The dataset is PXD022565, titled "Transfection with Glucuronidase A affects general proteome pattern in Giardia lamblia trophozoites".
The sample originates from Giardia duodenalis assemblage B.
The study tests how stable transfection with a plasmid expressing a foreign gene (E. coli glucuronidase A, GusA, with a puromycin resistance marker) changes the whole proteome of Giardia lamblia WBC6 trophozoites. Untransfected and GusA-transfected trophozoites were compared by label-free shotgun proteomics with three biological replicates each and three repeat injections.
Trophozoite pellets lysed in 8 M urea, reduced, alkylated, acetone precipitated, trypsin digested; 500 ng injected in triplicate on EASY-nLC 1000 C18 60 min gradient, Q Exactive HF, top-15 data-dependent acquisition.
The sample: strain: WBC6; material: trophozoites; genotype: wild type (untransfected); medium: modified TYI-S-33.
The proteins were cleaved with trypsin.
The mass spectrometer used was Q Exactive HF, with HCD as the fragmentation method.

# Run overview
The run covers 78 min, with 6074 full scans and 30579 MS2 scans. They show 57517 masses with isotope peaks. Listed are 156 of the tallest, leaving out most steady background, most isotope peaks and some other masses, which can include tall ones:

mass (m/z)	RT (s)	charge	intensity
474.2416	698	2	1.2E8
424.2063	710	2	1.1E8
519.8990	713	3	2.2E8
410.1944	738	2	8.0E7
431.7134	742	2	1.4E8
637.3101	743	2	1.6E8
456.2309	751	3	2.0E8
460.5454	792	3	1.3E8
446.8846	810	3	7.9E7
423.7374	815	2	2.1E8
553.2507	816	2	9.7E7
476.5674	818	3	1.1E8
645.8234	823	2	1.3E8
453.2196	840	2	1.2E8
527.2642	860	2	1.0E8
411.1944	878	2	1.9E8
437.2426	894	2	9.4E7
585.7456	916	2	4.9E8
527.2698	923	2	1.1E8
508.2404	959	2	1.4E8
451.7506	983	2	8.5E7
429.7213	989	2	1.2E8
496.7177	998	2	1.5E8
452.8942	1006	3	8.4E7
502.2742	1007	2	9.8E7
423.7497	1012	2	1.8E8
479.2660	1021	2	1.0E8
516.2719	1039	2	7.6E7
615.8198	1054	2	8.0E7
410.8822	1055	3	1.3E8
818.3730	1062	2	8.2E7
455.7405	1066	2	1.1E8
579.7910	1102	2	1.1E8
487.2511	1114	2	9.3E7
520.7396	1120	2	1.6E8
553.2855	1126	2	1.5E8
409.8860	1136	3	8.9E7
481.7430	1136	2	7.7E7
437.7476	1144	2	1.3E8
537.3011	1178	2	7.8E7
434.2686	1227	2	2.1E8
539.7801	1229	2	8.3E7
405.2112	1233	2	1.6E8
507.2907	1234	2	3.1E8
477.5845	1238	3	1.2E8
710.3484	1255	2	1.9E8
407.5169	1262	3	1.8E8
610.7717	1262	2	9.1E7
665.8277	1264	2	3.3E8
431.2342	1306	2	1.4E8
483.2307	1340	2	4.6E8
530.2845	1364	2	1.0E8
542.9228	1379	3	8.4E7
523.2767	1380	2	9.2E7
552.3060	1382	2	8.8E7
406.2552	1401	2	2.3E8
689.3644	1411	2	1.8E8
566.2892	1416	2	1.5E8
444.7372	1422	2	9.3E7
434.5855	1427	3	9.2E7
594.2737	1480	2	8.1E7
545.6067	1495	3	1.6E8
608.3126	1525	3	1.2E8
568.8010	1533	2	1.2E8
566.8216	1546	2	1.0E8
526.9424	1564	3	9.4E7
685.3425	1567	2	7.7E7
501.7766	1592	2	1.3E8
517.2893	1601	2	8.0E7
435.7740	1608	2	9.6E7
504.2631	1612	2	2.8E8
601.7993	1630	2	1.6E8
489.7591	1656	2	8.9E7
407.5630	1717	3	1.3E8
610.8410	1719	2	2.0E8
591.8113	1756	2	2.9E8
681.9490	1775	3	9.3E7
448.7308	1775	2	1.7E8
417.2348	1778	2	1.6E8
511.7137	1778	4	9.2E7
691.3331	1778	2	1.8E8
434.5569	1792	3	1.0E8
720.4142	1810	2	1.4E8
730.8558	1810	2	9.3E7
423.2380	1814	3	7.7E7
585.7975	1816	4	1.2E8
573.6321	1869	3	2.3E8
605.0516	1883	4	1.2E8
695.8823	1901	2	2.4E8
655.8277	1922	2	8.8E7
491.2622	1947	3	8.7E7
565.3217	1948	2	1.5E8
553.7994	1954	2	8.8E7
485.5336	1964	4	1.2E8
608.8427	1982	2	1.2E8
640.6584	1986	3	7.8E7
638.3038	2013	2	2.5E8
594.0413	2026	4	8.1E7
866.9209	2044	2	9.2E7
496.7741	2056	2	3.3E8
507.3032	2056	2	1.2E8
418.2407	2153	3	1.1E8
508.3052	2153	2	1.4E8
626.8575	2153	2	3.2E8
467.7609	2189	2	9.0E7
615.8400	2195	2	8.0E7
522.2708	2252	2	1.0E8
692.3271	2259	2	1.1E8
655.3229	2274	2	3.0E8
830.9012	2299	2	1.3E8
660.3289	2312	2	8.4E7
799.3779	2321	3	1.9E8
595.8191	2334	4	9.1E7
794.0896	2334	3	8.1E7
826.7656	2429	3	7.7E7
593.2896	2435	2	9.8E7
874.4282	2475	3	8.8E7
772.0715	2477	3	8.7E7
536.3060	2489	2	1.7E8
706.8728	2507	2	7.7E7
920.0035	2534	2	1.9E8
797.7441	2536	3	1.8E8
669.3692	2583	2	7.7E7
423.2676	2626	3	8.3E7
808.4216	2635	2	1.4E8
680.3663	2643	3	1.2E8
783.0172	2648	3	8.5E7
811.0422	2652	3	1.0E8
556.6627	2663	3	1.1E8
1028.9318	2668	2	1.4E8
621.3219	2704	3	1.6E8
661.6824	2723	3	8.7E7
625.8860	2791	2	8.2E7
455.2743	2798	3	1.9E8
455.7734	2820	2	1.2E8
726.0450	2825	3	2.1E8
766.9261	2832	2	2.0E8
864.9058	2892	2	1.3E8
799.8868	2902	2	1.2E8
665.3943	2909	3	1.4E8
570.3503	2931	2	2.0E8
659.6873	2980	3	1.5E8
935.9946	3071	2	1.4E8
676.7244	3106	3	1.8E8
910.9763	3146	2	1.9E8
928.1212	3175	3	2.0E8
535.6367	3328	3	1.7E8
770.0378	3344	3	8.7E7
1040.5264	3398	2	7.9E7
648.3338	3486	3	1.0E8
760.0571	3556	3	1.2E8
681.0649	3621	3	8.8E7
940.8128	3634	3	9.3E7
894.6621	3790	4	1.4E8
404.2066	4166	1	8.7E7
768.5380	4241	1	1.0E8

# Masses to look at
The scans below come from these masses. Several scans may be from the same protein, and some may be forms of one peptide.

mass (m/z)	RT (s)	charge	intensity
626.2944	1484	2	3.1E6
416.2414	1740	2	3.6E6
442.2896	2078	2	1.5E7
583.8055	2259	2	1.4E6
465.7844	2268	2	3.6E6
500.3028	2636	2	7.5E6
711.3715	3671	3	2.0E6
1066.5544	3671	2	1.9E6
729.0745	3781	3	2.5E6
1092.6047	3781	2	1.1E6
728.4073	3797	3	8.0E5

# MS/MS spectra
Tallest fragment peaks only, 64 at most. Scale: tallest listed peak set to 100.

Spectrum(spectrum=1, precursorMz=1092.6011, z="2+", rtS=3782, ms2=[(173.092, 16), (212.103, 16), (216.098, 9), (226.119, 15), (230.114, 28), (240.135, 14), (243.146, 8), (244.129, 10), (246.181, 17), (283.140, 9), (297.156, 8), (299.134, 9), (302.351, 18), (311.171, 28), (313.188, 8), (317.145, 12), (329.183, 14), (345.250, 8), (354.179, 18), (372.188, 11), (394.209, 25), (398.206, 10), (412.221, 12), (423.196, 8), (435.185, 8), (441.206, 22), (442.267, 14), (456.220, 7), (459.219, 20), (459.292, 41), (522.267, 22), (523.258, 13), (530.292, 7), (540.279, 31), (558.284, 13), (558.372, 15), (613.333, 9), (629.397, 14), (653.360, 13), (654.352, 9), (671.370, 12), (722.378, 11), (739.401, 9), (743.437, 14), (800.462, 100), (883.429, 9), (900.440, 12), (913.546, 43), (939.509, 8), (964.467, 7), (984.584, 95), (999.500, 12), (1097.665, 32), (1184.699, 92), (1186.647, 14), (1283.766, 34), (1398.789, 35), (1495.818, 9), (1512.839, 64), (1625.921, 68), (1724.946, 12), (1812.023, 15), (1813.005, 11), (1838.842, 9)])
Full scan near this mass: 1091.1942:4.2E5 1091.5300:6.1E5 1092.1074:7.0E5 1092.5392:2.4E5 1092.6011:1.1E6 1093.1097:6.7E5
Proposed sequence: AATQSVLNDVSIAIGNAVNVVK via the M+1 peak (confident, 99%)
From: CCT-theta (QR46_2878, A0A132NSP7)
Marked peaks: 173.092 [int AT], 212.103 [int TQ-H2O], 216.098 [int QS], 226.119 [b3-H2O], 230.114 [int TQ], 244.129 [b3], 246.181 [y2], 299.134 [int TQS-H2O], 313.188 [int VNV], 317.145 [int TQS], 345.250 [y3], 354.179 [b4-H2O], 372.188 [b4], 441.206 [b5-H2O], 442.267 [y4-NH3], 459.219 [b5], 459.292 [y4], 530.292 [a6], 540.279 [b6-H2O], 558.284 [b6], 629.397 [y6], 653.360 [b7-H2O], 671.370 [b7], 743.437 [y7], 800.462 [y8], 900.440 [b9], 913.546 [y9], 984.584 [y10], 1097.665 [y11], 1184.699 [y12], 1283.766 [y13], 1398.789 [y14], 1495.818 [y15-NH3], 1512.839 [y15], 1625.921 [y16], 1812.023 [y18]

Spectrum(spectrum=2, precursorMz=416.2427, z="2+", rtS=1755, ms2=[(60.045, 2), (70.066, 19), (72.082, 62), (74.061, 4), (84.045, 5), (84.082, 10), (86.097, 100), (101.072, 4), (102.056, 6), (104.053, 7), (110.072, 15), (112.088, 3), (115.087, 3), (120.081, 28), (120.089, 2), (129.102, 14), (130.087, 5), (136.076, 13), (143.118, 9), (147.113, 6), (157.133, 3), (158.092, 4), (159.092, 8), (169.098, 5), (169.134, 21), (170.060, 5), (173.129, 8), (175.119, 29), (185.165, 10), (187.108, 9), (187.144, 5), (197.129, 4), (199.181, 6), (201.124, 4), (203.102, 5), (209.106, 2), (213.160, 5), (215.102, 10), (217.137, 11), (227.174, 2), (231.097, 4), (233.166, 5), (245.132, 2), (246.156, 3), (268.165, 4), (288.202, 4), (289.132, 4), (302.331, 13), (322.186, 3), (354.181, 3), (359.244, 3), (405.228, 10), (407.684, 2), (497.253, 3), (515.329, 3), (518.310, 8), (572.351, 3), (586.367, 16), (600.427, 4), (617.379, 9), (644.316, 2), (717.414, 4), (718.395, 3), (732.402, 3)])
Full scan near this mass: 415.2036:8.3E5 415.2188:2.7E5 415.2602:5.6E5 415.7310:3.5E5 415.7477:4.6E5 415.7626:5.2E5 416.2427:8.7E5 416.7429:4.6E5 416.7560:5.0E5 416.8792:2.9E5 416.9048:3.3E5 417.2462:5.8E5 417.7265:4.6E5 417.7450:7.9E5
Proposed sequence: VDVIVMR (confident, 99%)
From: CCT-theta (QR46_2878, A0A132NSP7)
Marked peaks: 72.082 [V immonium], 86.097 [L/I immonium], 104.053 [M immonium], 112.088 [R-NH3 immonium], 158.092 [y1-NH3], 175.119 [y1], 185.165 [int VI-CO], 187.108 [a2], 213.160 [int VI], 215.102 [b2], 289.132 [y2-NH3], 405.228 [y3], 518.310 [y4], 617.379 [y5], 732.402 [y6]

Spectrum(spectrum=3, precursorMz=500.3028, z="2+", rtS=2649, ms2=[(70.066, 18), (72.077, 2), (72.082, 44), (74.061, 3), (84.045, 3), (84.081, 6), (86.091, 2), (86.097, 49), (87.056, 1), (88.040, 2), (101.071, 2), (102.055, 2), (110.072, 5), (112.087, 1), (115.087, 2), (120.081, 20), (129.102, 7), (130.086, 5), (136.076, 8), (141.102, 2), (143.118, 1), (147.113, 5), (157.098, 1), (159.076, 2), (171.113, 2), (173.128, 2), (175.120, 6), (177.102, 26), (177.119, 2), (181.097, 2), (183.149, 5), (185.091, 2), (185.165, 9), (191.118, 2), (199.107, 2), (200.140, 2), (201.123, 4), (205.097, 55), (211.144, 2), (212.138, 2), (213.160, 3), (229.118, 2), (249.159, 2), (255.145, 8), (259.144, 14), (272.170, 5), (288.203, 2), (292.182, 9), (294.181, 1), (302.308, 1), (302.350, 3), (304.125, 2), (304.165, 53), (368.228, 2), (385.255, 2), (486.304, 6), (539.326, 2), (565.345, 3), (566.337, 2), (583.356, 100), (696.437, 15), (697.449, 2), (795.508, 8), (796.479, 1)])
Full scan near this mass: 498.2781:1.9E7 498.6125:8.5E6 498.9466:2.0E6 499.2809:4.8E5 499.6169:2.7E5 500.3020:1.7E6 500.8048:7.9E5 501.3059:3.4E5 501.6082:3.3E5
Proposed sequence: GFVIPTLPR (confident, 99%)
From: CCT-theta (QR46_2878, A0A132NSP7)
Marked peaks: 70.066 [P immonium], 72.082 [V immonium], 74.061 [T immonium], 86.097 [L/I immonium], 112.087 [R-NH3 immonium], 120.081 [F immonium], 171.113 [int PT-CO], 175.120 [y1], 177.102 [a2], 181.097 [int PT-H2O], 183.149 [int IP-CO], 185.165 [int VI-CO], 199.107 [int PT], 205.097 [b2], 211.144 [int IP], 213.160 [int VI], 255.145 [y2-NH3], 272.170 [y2], 292.182 [y5^2+], 304.165 [b3], 368.228 [y3-NH3], 385.255 [y3], 486.304 [y4], 565.345 [y5-H2O], 583.356 [y5], 696.437 [y6], 795.508 [y7]

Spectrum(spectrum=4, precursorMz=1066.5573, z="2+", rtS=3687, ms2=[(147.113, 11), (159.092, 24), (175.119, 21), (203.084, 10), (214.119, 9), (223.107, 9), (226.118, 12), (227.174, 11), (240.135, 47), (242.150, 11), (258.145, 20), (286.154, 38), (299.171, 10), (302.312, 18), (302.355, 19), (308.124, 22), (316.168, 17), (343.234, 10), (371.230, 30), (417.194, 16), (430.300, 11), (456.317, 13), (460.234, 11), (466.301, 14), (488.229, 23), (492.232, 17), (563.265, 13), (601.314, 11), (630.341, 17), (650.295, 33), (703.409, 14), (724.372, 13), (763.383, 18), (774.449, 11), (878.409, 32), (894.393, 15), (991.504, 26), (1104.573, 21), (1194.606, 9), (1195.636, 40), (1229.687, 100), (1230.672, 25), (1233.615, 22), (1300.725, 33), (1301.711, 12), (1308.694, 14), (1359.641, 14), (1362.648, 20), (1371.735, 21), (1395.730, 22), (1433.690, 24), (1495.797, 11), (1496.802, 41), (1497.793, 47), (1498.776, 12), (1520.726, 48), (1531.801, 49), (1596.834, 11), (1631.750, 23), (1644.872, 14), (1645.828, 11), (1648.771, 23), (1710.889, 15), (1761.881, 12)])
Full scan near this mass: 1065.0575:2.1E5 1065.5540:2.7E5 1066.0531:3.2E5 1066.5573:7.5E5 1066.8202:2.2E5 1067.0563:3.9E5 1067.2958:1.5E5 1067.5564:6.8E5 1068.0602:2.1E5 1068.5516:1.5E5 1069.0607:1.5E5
Proposed sequence: GTVLLQSAEELLDLSASEEK (confident, 99%)
From: CCT-theta (QR46_2878, A0A132NSP7)
Marked peaks: 147.113 [y1], 240.135 [b3-H2O], 258.145 [b3], 343.234 [a4], 371.230 [b4], 466.301 [b5-H2O], 492.232 [y4], 563.265 [y5], 650.295 [y6], 763.383 [y7], 878.409 [y8], 991.504 [y9], 1104.573 [y10], 1233.615 [y11], 1362.648 [y12], 1433.690 [y13], 1520.726 [y14], 1631.750 [y15-NH3], 1648.771 [y15], 1710.889 [b17-NH3], 1761.881 [y16]

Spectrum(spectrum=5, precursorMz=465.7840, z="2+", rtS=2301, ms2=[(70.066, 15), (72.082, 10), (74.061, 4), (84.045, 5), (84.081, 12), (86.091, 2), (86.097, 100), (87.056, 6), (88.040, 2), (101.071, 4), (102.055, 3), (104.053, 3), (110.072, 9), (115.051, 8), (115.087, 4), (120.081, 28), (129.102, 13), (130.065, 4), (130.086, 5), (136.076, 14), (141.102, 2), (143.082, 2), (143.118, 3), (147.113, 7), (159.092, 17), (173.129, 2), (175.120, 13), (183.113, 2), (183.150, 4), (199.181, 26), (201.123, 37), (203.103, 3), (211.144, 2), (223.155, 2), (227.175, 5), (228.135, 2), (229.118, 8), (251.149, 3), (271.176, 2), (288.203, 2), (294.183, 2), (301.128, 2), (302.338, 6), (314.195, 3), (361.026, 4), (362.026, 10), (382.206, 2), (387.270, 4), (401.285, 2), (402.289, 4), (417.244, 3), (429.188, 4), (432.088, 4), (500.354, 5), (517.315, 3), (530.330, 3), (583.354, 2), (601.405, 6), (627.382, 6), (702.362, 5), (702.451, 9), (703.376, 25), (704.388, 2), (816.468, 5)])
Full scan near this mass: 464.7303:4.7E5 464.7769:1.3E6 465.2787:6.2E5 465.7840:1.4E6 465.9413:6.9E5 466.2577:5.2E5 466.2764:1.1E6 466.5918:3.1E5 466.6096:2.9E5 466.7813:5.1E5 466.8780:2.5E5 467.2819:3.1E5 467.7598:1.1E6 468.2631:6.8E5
Proposed sequence: DITTIVLR (confident, 99%)
From: CCT-theta (QR46_2878, A0A132NSP7)
Marked peaks: 72.082 [V immonium], 74.061 [T immonium], 86.097 [L/I immonium], 88.040 [a1], 175.120 [y1], 201.123 [a2], 229.118 [b2], 271.176 [y2-NH3], 288.203 [y2], 387.270 [y3], 500.354 [y4], 601.405 [y5], 702.451 [y6]
Likely also present: KAVGLNWPIGNVK, charge 3, m/z 465.94; its peaks: 147.113 [y1], 417.244 [y4], 530.330 [y5], 583.354 [b6], 627.382 [y6]

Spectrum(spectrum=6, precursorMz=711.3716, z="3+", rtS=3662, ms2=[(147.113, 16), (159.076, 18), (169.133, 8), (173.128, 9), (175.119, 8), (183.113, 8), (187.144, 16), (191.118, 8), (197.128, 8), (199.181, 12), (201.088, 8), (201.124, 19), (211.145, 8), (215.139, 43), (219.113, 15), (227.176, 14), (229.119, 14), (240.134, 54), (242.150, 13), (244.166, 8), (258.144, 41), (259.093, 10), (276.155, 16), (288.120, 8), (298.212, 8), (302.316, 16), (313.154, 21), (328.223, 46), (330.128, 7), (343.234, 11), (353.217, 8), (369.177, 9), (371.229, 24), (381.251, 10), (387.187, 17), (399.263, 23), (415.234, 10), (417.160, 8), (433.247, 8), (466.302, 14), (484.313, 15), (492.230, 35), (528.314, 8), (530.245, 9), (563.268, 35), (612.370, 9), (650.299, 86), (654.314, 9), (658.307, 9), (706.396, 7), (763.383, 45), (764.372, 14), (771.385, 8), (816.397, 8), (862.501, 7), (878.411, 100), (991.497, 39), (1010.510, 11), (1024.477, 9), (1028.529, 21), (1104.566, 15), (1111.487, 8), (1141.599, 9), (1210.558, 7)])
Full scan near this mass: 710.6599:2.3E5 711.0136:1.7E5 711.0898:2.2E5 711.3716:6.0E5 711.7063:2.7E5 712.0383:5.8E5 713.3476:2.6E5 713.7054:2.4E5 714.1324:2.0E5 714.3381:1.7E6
The same neutral mass as scan 4, at another charge and at about the same time. Shared peaks include scan 4's b4, y1, y4, y5, y6, y7, y8 and y9.
Proposed sequence: GTVLLQSAEELLDLSASEEK (confident, 99%)
From: CCT-theta (QR46_2878, A0A132NSP7)
Marked peaks: 147.113 [y1], 159.076 [b2], 173.128 [int TV-CO], 183.113 [int TV-H2O], 199.181 [int LL-CO], 201.088 [int AE], 201.124 [int TV], 227.176 [int LL], 229.119 [int LD], 240.134 [b3-H2O], 242.150 [int LQ], 258.144 [b3], 259.093 [int EE], 276.155 [y2], 288.120 [int SAE], 330.128 [int AEE], 343.234 [a4], 353.217 [b4-H2O], 371.229 [b4], 387.187 [y3-H2O], 417.160 [int SAEE], 466.302 [b5-H2O], 484.313 [b5], 492.230 [y4], 563.268 [y5], 612.370 [b6], 650.299 [y6], 763.383 [y7], 878.411 [y8], 991.497 [y9], 1010.510 [b10-H2O], 1028.529 [b10]

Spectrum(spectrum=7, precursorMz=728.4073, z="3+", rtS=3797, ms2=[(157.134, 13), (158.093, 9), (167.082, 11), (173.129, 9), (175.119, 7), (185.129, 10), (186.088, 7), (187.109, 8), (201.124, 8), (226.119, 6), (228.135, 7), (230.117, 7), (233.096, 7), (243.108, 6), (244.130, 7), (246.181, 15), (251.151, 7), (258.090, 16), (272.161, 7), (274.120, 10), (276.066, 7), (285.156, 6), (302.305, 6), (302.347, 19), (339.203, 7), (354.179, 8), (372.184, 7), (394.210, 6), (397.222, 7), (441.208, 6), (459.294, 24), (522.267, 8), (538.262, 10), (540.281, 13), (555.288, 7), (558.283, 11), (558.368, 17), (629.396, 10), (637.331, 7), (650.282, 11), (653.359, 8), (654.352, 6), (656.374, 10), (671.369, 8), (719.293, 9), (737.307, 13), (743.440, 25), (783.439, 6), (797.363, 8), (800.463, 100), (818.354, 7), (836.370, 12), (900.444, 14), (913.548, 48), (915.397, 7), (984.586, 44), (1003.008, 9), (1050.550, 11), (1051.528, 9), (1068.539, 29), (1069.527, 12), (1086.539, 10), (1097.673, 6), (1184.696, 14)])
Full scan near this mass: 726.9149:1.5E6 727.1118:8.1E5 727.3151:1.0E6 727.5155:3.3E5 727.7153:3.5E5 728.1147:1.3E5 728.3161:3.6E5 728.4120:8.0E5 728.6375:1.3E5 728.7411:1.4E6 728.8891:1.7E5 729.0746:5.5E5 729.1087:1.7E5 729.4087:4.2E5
Proposed sequence: AATQSVLNDVSIAIGNAVNVVK (confident, 99%)
From: CCT-theta (QR46_2878, A0A132NSP7)
Marked peaks: 157.134 [int IA-CO], 158.093 [int NA-CO], 173.129 [y3^2+], 185.129 [int IA], 186.088 [int NA], 187.109 [int SV], 201.124 [int SI], 226.119 [b3-H2O], 228.135 [int LN], 243.108 [int GNA], 244.130 [b3], 246.181 [y2], 272.161 [int SIA], 285.156 [int IGN], 354.179 [b4-H2O], 372.184 [b4], 441.208 [b5-H2O], 459.294 [y4], 540.281 [b6-H2O], 558.283 [b6], 558.368 [y5], 629.396 [y6], 653.359 [b7-H2O], 654.352 [b7-NH3], 671.369 [b7], 743.440 [y7], 783.439 [y8-NH3], 800.463 [y8], 900.444 [b9], 913.548 [y9], 984.586 [y10], 1068.539 [b11-H2O], 1069.527 [b11-NH3], 1086.539 [b11], 1097.673 [y11], 1184.696 [y12]

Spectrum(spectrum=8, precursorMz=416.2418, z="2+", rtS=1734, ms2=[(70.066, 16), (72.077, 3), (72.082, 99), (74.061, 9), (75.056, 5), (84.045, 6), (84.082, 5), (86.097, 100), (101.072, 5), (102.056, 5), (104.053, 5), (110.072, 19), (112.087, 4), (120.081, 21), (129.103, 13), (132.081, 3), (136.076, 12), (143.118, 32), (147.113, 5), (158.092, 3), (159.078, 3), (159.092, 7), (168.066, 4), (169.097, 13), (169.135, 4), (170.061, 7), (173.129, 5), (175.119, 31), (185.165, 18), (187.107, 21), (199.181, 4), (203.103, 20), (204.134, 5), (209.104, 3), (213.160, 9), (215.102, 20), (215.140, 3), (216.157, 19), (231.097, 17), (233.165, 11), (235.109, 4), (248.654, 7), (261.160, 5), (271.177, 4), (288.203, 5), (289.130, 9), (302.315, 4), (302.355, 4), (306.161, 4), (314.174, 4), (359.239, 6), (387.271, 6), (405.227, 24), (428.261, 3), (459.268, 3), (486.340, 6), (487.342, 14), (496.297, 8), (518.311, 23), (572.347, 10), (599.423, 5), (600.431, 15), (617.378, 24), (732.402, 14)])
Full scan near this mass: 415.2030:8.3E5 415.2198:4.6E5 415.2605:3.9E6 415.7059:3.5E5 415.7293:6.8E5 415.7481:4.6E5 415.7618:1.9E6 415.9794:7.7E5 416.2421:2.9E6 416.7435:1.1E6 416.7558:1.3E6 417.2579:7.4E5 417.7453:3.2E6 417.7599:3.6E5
Same precursor as scan 2 and at about the same time. Recurring here: that scan's b2, y1, y3, y4, y5 and y6.
Proposed sequence: VDVIVMR (confident, 99%)
From: CCT-theta (QR46_2878, A0A132NSP7)
Marked peaks: 72.082 [V immonium], 86.097 [L/I immonium], 104.053 [M immonium], 112.087 [R-NH3 immonium], 158.092 [y1-NH3], 175.119 [y1], 185.165 [int VI-CO], 187.107 [a2], 213.160 [int VI], 215.102 [b2], 289.130 [y2-NH3], 306.161 [y2], 314.174 [b3], 405.227 [y3], 518.311 [y4], 617.378 [y5], 732.402 [y6]

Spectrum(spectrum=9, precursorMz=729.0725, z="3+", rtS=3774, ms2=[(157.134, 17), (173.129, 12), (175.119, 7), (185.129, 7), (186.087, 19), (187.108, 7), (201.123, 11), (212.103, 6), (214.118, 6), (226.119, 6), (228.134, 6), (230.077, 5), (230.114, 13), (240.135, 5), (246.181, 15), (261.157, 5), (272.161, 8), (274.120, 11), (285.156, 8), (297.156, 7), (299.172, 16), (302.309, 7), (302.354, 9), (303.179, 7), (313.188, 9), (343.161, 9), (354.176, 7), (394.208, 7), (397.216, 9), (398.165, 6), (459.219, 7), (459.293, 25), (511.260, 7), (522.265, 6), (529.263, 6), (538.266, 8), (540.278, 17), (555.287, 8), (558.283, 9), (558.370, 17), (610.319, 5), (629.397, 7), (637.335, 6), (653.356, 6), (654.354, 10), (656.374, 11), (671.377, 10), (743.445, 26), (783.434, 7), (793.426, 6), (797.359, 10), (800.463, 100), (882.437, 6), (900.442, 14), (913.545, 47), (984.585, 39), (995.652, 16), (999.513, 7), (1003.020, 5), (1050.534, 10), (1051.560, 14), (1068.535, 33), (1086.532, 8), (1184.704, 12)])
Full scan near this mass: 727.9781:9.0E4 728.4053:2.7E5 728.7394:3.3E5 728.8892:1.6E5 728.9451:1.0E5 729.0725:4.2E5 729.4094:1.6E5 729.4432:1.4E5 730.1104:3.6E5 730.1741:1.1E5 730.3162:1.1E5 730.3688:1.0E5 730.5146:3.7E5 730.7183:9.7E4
Proposed sequence: AATQSVLNDVSIAIGNAVNVVK via the M+2 peak (confident, 99%)
From: CCT-theta (QR46_2878, A0A132NSP7)
Marked peaks: 157.134 [int IA-CO], 173.129 [y3^2+], 185.129 [int IA], 186.087 [int NA], 187.108 [int SV], 201.123 [int SI], 212.103 [int TQ-H2O], 214.118 [int VN], 226.119 [b3-H2O], 228.134 [int LN], 230.077 [int ND], 230.114 [int TQ], 246.181 [y2], 272.161 [int SIA], 285.156 [int IGN], 313.188 [int VNV], 343.161 [int LND], 354.176 [b4-H2O], 459.219 [b5], 459.293 [y4], 540.278 [b6-H2O], 558.283 [b6], 629.397 [y6], 653.356 [b7-H2O], 654.354 [b7-NH3], 671.377 [b7], 743.445 [y7], 783.434 [y8-NH3], 800.463 [y8], 882.437 [b9-H2O], 900.442 [b9], 913.545 [y9], 984.585 [y10], 999.513 [b10], 1068.535 [b11-H2O], 1086.532 [b11], 1184.704 [y12]

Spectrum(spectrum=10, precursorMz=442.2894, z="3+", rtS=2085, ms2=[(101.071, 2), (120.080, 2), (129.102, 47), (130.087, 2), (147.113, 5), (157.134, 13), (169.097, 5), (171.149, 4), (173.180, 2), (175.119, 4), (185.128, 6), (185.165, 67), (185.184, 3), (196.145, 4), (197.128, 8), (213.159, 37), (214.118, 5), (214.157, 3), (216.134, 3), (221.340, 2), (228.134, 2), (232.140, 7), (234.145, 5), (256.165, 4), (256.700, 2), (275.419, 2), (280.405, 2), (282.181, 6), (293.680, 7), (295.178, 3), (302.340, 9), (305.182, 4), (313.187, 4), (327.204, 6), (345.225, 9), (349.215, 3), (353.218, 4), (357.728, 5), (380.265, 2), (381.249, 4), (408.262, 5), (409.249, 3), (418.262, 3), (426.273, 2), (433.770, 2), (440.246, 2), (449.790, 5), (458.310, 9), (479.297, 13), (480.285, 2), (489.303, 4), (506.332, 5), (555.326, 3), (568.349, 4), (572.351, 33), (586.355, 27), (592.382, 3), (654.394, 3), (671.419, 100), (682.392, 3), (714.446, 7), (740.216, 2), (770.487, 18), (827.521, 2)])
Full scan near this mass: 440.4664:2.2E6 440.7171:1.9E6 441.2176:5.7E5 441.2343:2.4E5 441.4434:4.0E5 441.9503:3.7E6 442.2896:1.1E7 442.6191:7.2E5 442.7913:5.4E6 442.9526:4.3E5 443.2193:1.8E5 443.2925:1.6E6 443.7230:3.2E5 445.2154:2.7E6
Proposed sequence: QLALAIKPALASK via the M+1 peak (fairly confident, 90%)
From: CCT-theta (QR46_2878, A0A132NSP7)
Marked peaks: 101.071 [a1], 129.102 [y1-H2O], 130.087 [y1-NH3], 147.113 [y1], 214.157 [a2], 216.134 [y2-H2O], 234.145 [y2], 256.165 [int ALA], 282.181 [int PAL], 293.680 [y6^2+], 295.178 [b3-H2O], 305.182 [y3], 313.187 [b3], 349.215 [y7-NH3^2+], 353.218 [int PALA], 357.728 [y7^2+], 408.262 [b4-H2O], 409.249 [b4-NH3], 418.262 [y4], 426.273 [b4], 449.790 [y9^2+], 479.297 [b5-H2O], 480.285 [b5-NH3], 489.303 [y5], 506.332 [y10^2+], 568.349 [y6-H2O], 586.355 [y6], 592.382 [b6-H2O], 714.446 [y7]

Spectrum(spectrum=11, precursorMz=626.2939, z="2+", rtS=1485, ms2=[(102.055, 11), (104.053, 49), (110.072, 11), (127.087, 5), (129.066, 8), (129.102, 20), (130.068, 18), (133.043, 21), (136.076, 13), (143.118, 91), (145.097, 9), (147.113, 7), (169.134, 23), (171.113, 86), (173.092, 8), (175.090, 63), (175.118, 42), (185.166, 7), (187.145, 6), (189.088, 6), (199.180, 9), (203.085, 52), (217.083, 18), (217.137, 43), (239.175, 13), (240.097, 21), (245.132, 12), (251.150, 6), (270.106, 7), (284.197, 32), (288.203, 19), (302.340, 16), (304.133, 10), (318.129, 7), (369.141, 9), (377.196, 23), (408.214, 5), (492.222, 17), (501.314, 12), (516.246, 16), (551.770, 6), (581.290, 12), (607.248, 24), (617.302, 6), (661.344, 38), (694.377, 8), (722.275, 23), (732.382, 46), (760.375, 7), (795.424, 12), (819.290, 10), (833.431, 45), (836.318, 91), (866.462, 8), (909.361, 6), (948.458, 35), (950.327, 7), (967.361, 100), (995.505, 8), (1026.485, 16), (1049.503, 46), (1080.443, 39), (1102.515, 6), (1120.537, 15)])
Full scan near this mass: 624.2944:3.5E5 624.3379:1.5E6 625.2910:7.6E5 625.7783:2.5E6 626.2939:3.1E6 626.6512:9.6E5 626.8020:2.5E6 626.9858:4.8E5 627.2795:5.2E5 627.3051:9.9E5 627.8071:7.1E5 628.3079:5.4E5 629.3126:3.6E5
Proposed sequence: MATDTAC[+57.0215]NVLR (confident, 99%)
From: CCT-theta (QR46_2878, A0A132NSP7)
Marked peaks: 104.053 [M immonium], 133.043 [C(cam) immonium], 175.090 [a2], 175.118 [y1], 203.085 [b2], 288.203 [y2], 304.133 [b3], 318.129 [int TDT], 408.214 [y7-H2O^2+], 501.314 [y4], 516.246 [y9-H2O^2+], 551.770 [y10-H2O^2+], 661.344 [y5], 732.382 [y6], 833.431 [y7], 948.458 [y8], 1049.503 [y9], 1120.537 [y10]
Likely also present: AVIMNDDDMAR, charge 2, m/z 625.78; its peaks: 171.113 [b2], 284.197 [b3], 377.196 [y3], 492.222 [y4], 607.248 [y5], 722.275 [y6], 836.318 [y7], 967.361 [y8], 1080.443 [y9]

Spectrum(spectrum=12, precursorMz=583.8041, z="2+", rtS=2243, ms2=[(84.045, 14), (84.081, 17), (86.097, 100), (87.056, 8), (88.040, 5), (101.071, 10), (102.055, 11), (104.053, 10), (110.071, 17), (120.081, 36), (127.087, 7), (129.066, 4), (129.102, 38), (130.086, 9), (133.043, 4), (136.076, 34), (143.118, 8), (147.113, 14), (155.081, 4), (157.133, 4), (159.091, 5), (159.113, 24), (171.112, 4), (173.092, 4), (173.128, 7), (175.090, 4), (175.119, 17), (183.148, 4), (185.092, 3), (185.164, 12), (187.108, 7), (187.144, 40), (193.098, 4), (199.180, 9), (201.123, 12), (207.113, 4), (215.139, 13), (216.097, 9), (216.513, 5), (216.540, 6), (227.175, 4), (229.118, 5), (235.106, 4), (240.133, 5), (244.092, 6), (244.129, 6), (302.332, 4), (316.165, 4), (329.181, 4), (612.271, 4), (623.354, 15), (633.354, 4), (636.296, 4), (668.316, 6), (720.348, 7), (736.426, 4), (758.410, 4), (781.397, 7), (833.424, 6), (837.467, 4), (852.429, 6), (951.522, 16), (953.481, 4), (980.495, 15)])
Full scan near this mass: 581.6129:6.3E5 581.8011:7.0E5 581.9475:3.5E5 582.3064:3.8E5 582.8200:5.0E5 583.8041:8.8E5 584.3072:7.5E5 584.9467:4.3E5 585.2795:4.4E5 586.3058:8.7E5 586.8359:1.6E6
Proposed sequence: SVGAALNMTFR (confident, 99%)
From: CCT-theta (QR46_2878, A0A132NSP7)
Marked peaks: 86.097 [L/I immonium], 87.056 [N immonium], 104.053 [M immonium], 120.081 [F immonium], 159.113 [a2], 175.119 [y1], 187.108 [b2], 244.129 [b3], 668.316 [y5], 781.397 [y6], 852.429 [y7], 980.495 [y9]

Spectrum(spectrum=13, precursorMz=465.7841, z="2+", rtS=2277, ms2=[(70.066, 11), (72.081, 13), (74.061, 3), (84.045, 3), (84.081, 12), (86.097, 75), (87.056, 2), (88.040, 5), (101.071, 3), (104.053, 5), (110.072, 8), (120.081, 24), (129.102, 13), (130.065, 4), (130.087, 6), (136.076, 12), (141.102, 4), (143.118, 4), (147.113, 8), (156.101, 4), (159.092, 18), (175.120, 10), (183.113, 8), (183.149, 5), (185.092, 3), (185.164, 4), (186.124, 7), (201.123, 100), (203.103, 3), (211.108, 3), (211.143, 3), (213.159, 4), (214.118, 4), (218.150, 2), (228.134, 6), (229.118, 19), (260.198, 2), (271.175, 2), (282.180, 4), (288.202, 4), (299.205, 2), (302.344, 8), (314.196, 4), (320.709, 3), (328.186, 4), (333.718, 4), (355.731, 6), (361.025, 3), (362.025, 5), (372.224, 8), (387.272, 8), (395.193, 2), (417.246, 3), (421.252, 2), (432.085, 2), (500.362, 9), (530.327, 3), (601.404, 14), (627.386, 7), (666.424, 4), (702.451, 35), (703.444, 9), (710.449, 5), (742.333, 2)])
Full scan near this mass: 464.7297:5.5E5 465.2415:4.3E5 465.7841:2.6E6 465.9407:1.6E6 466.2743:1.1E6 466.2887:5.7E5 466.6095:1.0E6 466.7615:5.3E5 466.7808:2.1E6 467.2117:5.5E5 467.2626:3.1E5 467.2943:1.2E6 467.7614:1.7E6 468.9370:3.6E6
Same precursor as scan 5 and at about the same time. Shared peaks include scan 5's b2, y1, y2, y3, y5 and y6.
Proposed sequence: DITTIVLR (confident, 99%)
From: CCT-theta (QR46_2878, A0A132NSP7)
Marked peaks: 72.081 [V immonium], 74.061 [T immonium], 86.097 [L/I immonium], 88.040 [a1], 175.120 [y1], 185.092 [int TT-H2O], 185.164 [int IV-CO], 201.123 [a2], 203.103 [int TT], 211.108 [b2-H2O], 213.159 [int IV], 229.118 [b2], 271.175 [y2-NH3], 288.202 [y2], 387.272 [y3], 601.404 [y5], 702.451 [y6]

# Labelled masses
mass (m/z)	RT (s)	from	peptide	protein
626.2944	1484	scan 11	MATDTAC[+57.0215]NVLR	CCT-theta (A0A132NSP7)
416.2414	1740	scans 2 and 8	VDVIVMR	CCT-theta (A0A132NSP7)
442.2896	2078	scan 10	QLALAIKPALASK via the M+1 peak	CCT-theta (A0A132NSP7)
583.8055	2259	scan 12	SVGAALNMTFR	CCT-theta (A0A132NSP7)
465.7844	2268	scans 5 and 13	DITTIVLR	CCT-theta (A0A132NSP7)
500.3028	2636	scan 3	GFVIPTLPR	CCT-theta (A0A132NSP7)
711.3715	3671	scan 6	GTVLLQSAEELLDLSASEEK	CCT-theta (A0A132NSP7)
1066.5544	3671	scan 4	GTVLLQSAEELLDLSASEEK	CCT-theta (A0A132NSP7)
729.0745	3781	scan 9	AATQSVLNDVSIAIGNAVNVVK via the M+2 peak	CCT-theta (A0A132NSP7)
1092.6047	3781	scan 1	AATQSVLNDVSIAIGNAVNVVK via the M+1 peak	CCT-theta (A0A132NSP7)
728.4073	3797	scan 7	AATQSVLNDVSIAIGNAVNVVK	CCT-theta (A0A132NSP7)

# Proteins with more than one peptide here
- Scans 1, 2, 3, 4, 5, 6, 7, 8, 9, 10, 11, 12 and 13: 8 peptides of CCT-theta (QR46_2878, A0A132NSP7). These scans cover residues 158-170, 220-228, 255-274, 327-337, 384-413 and 526-543 of its 560 residues.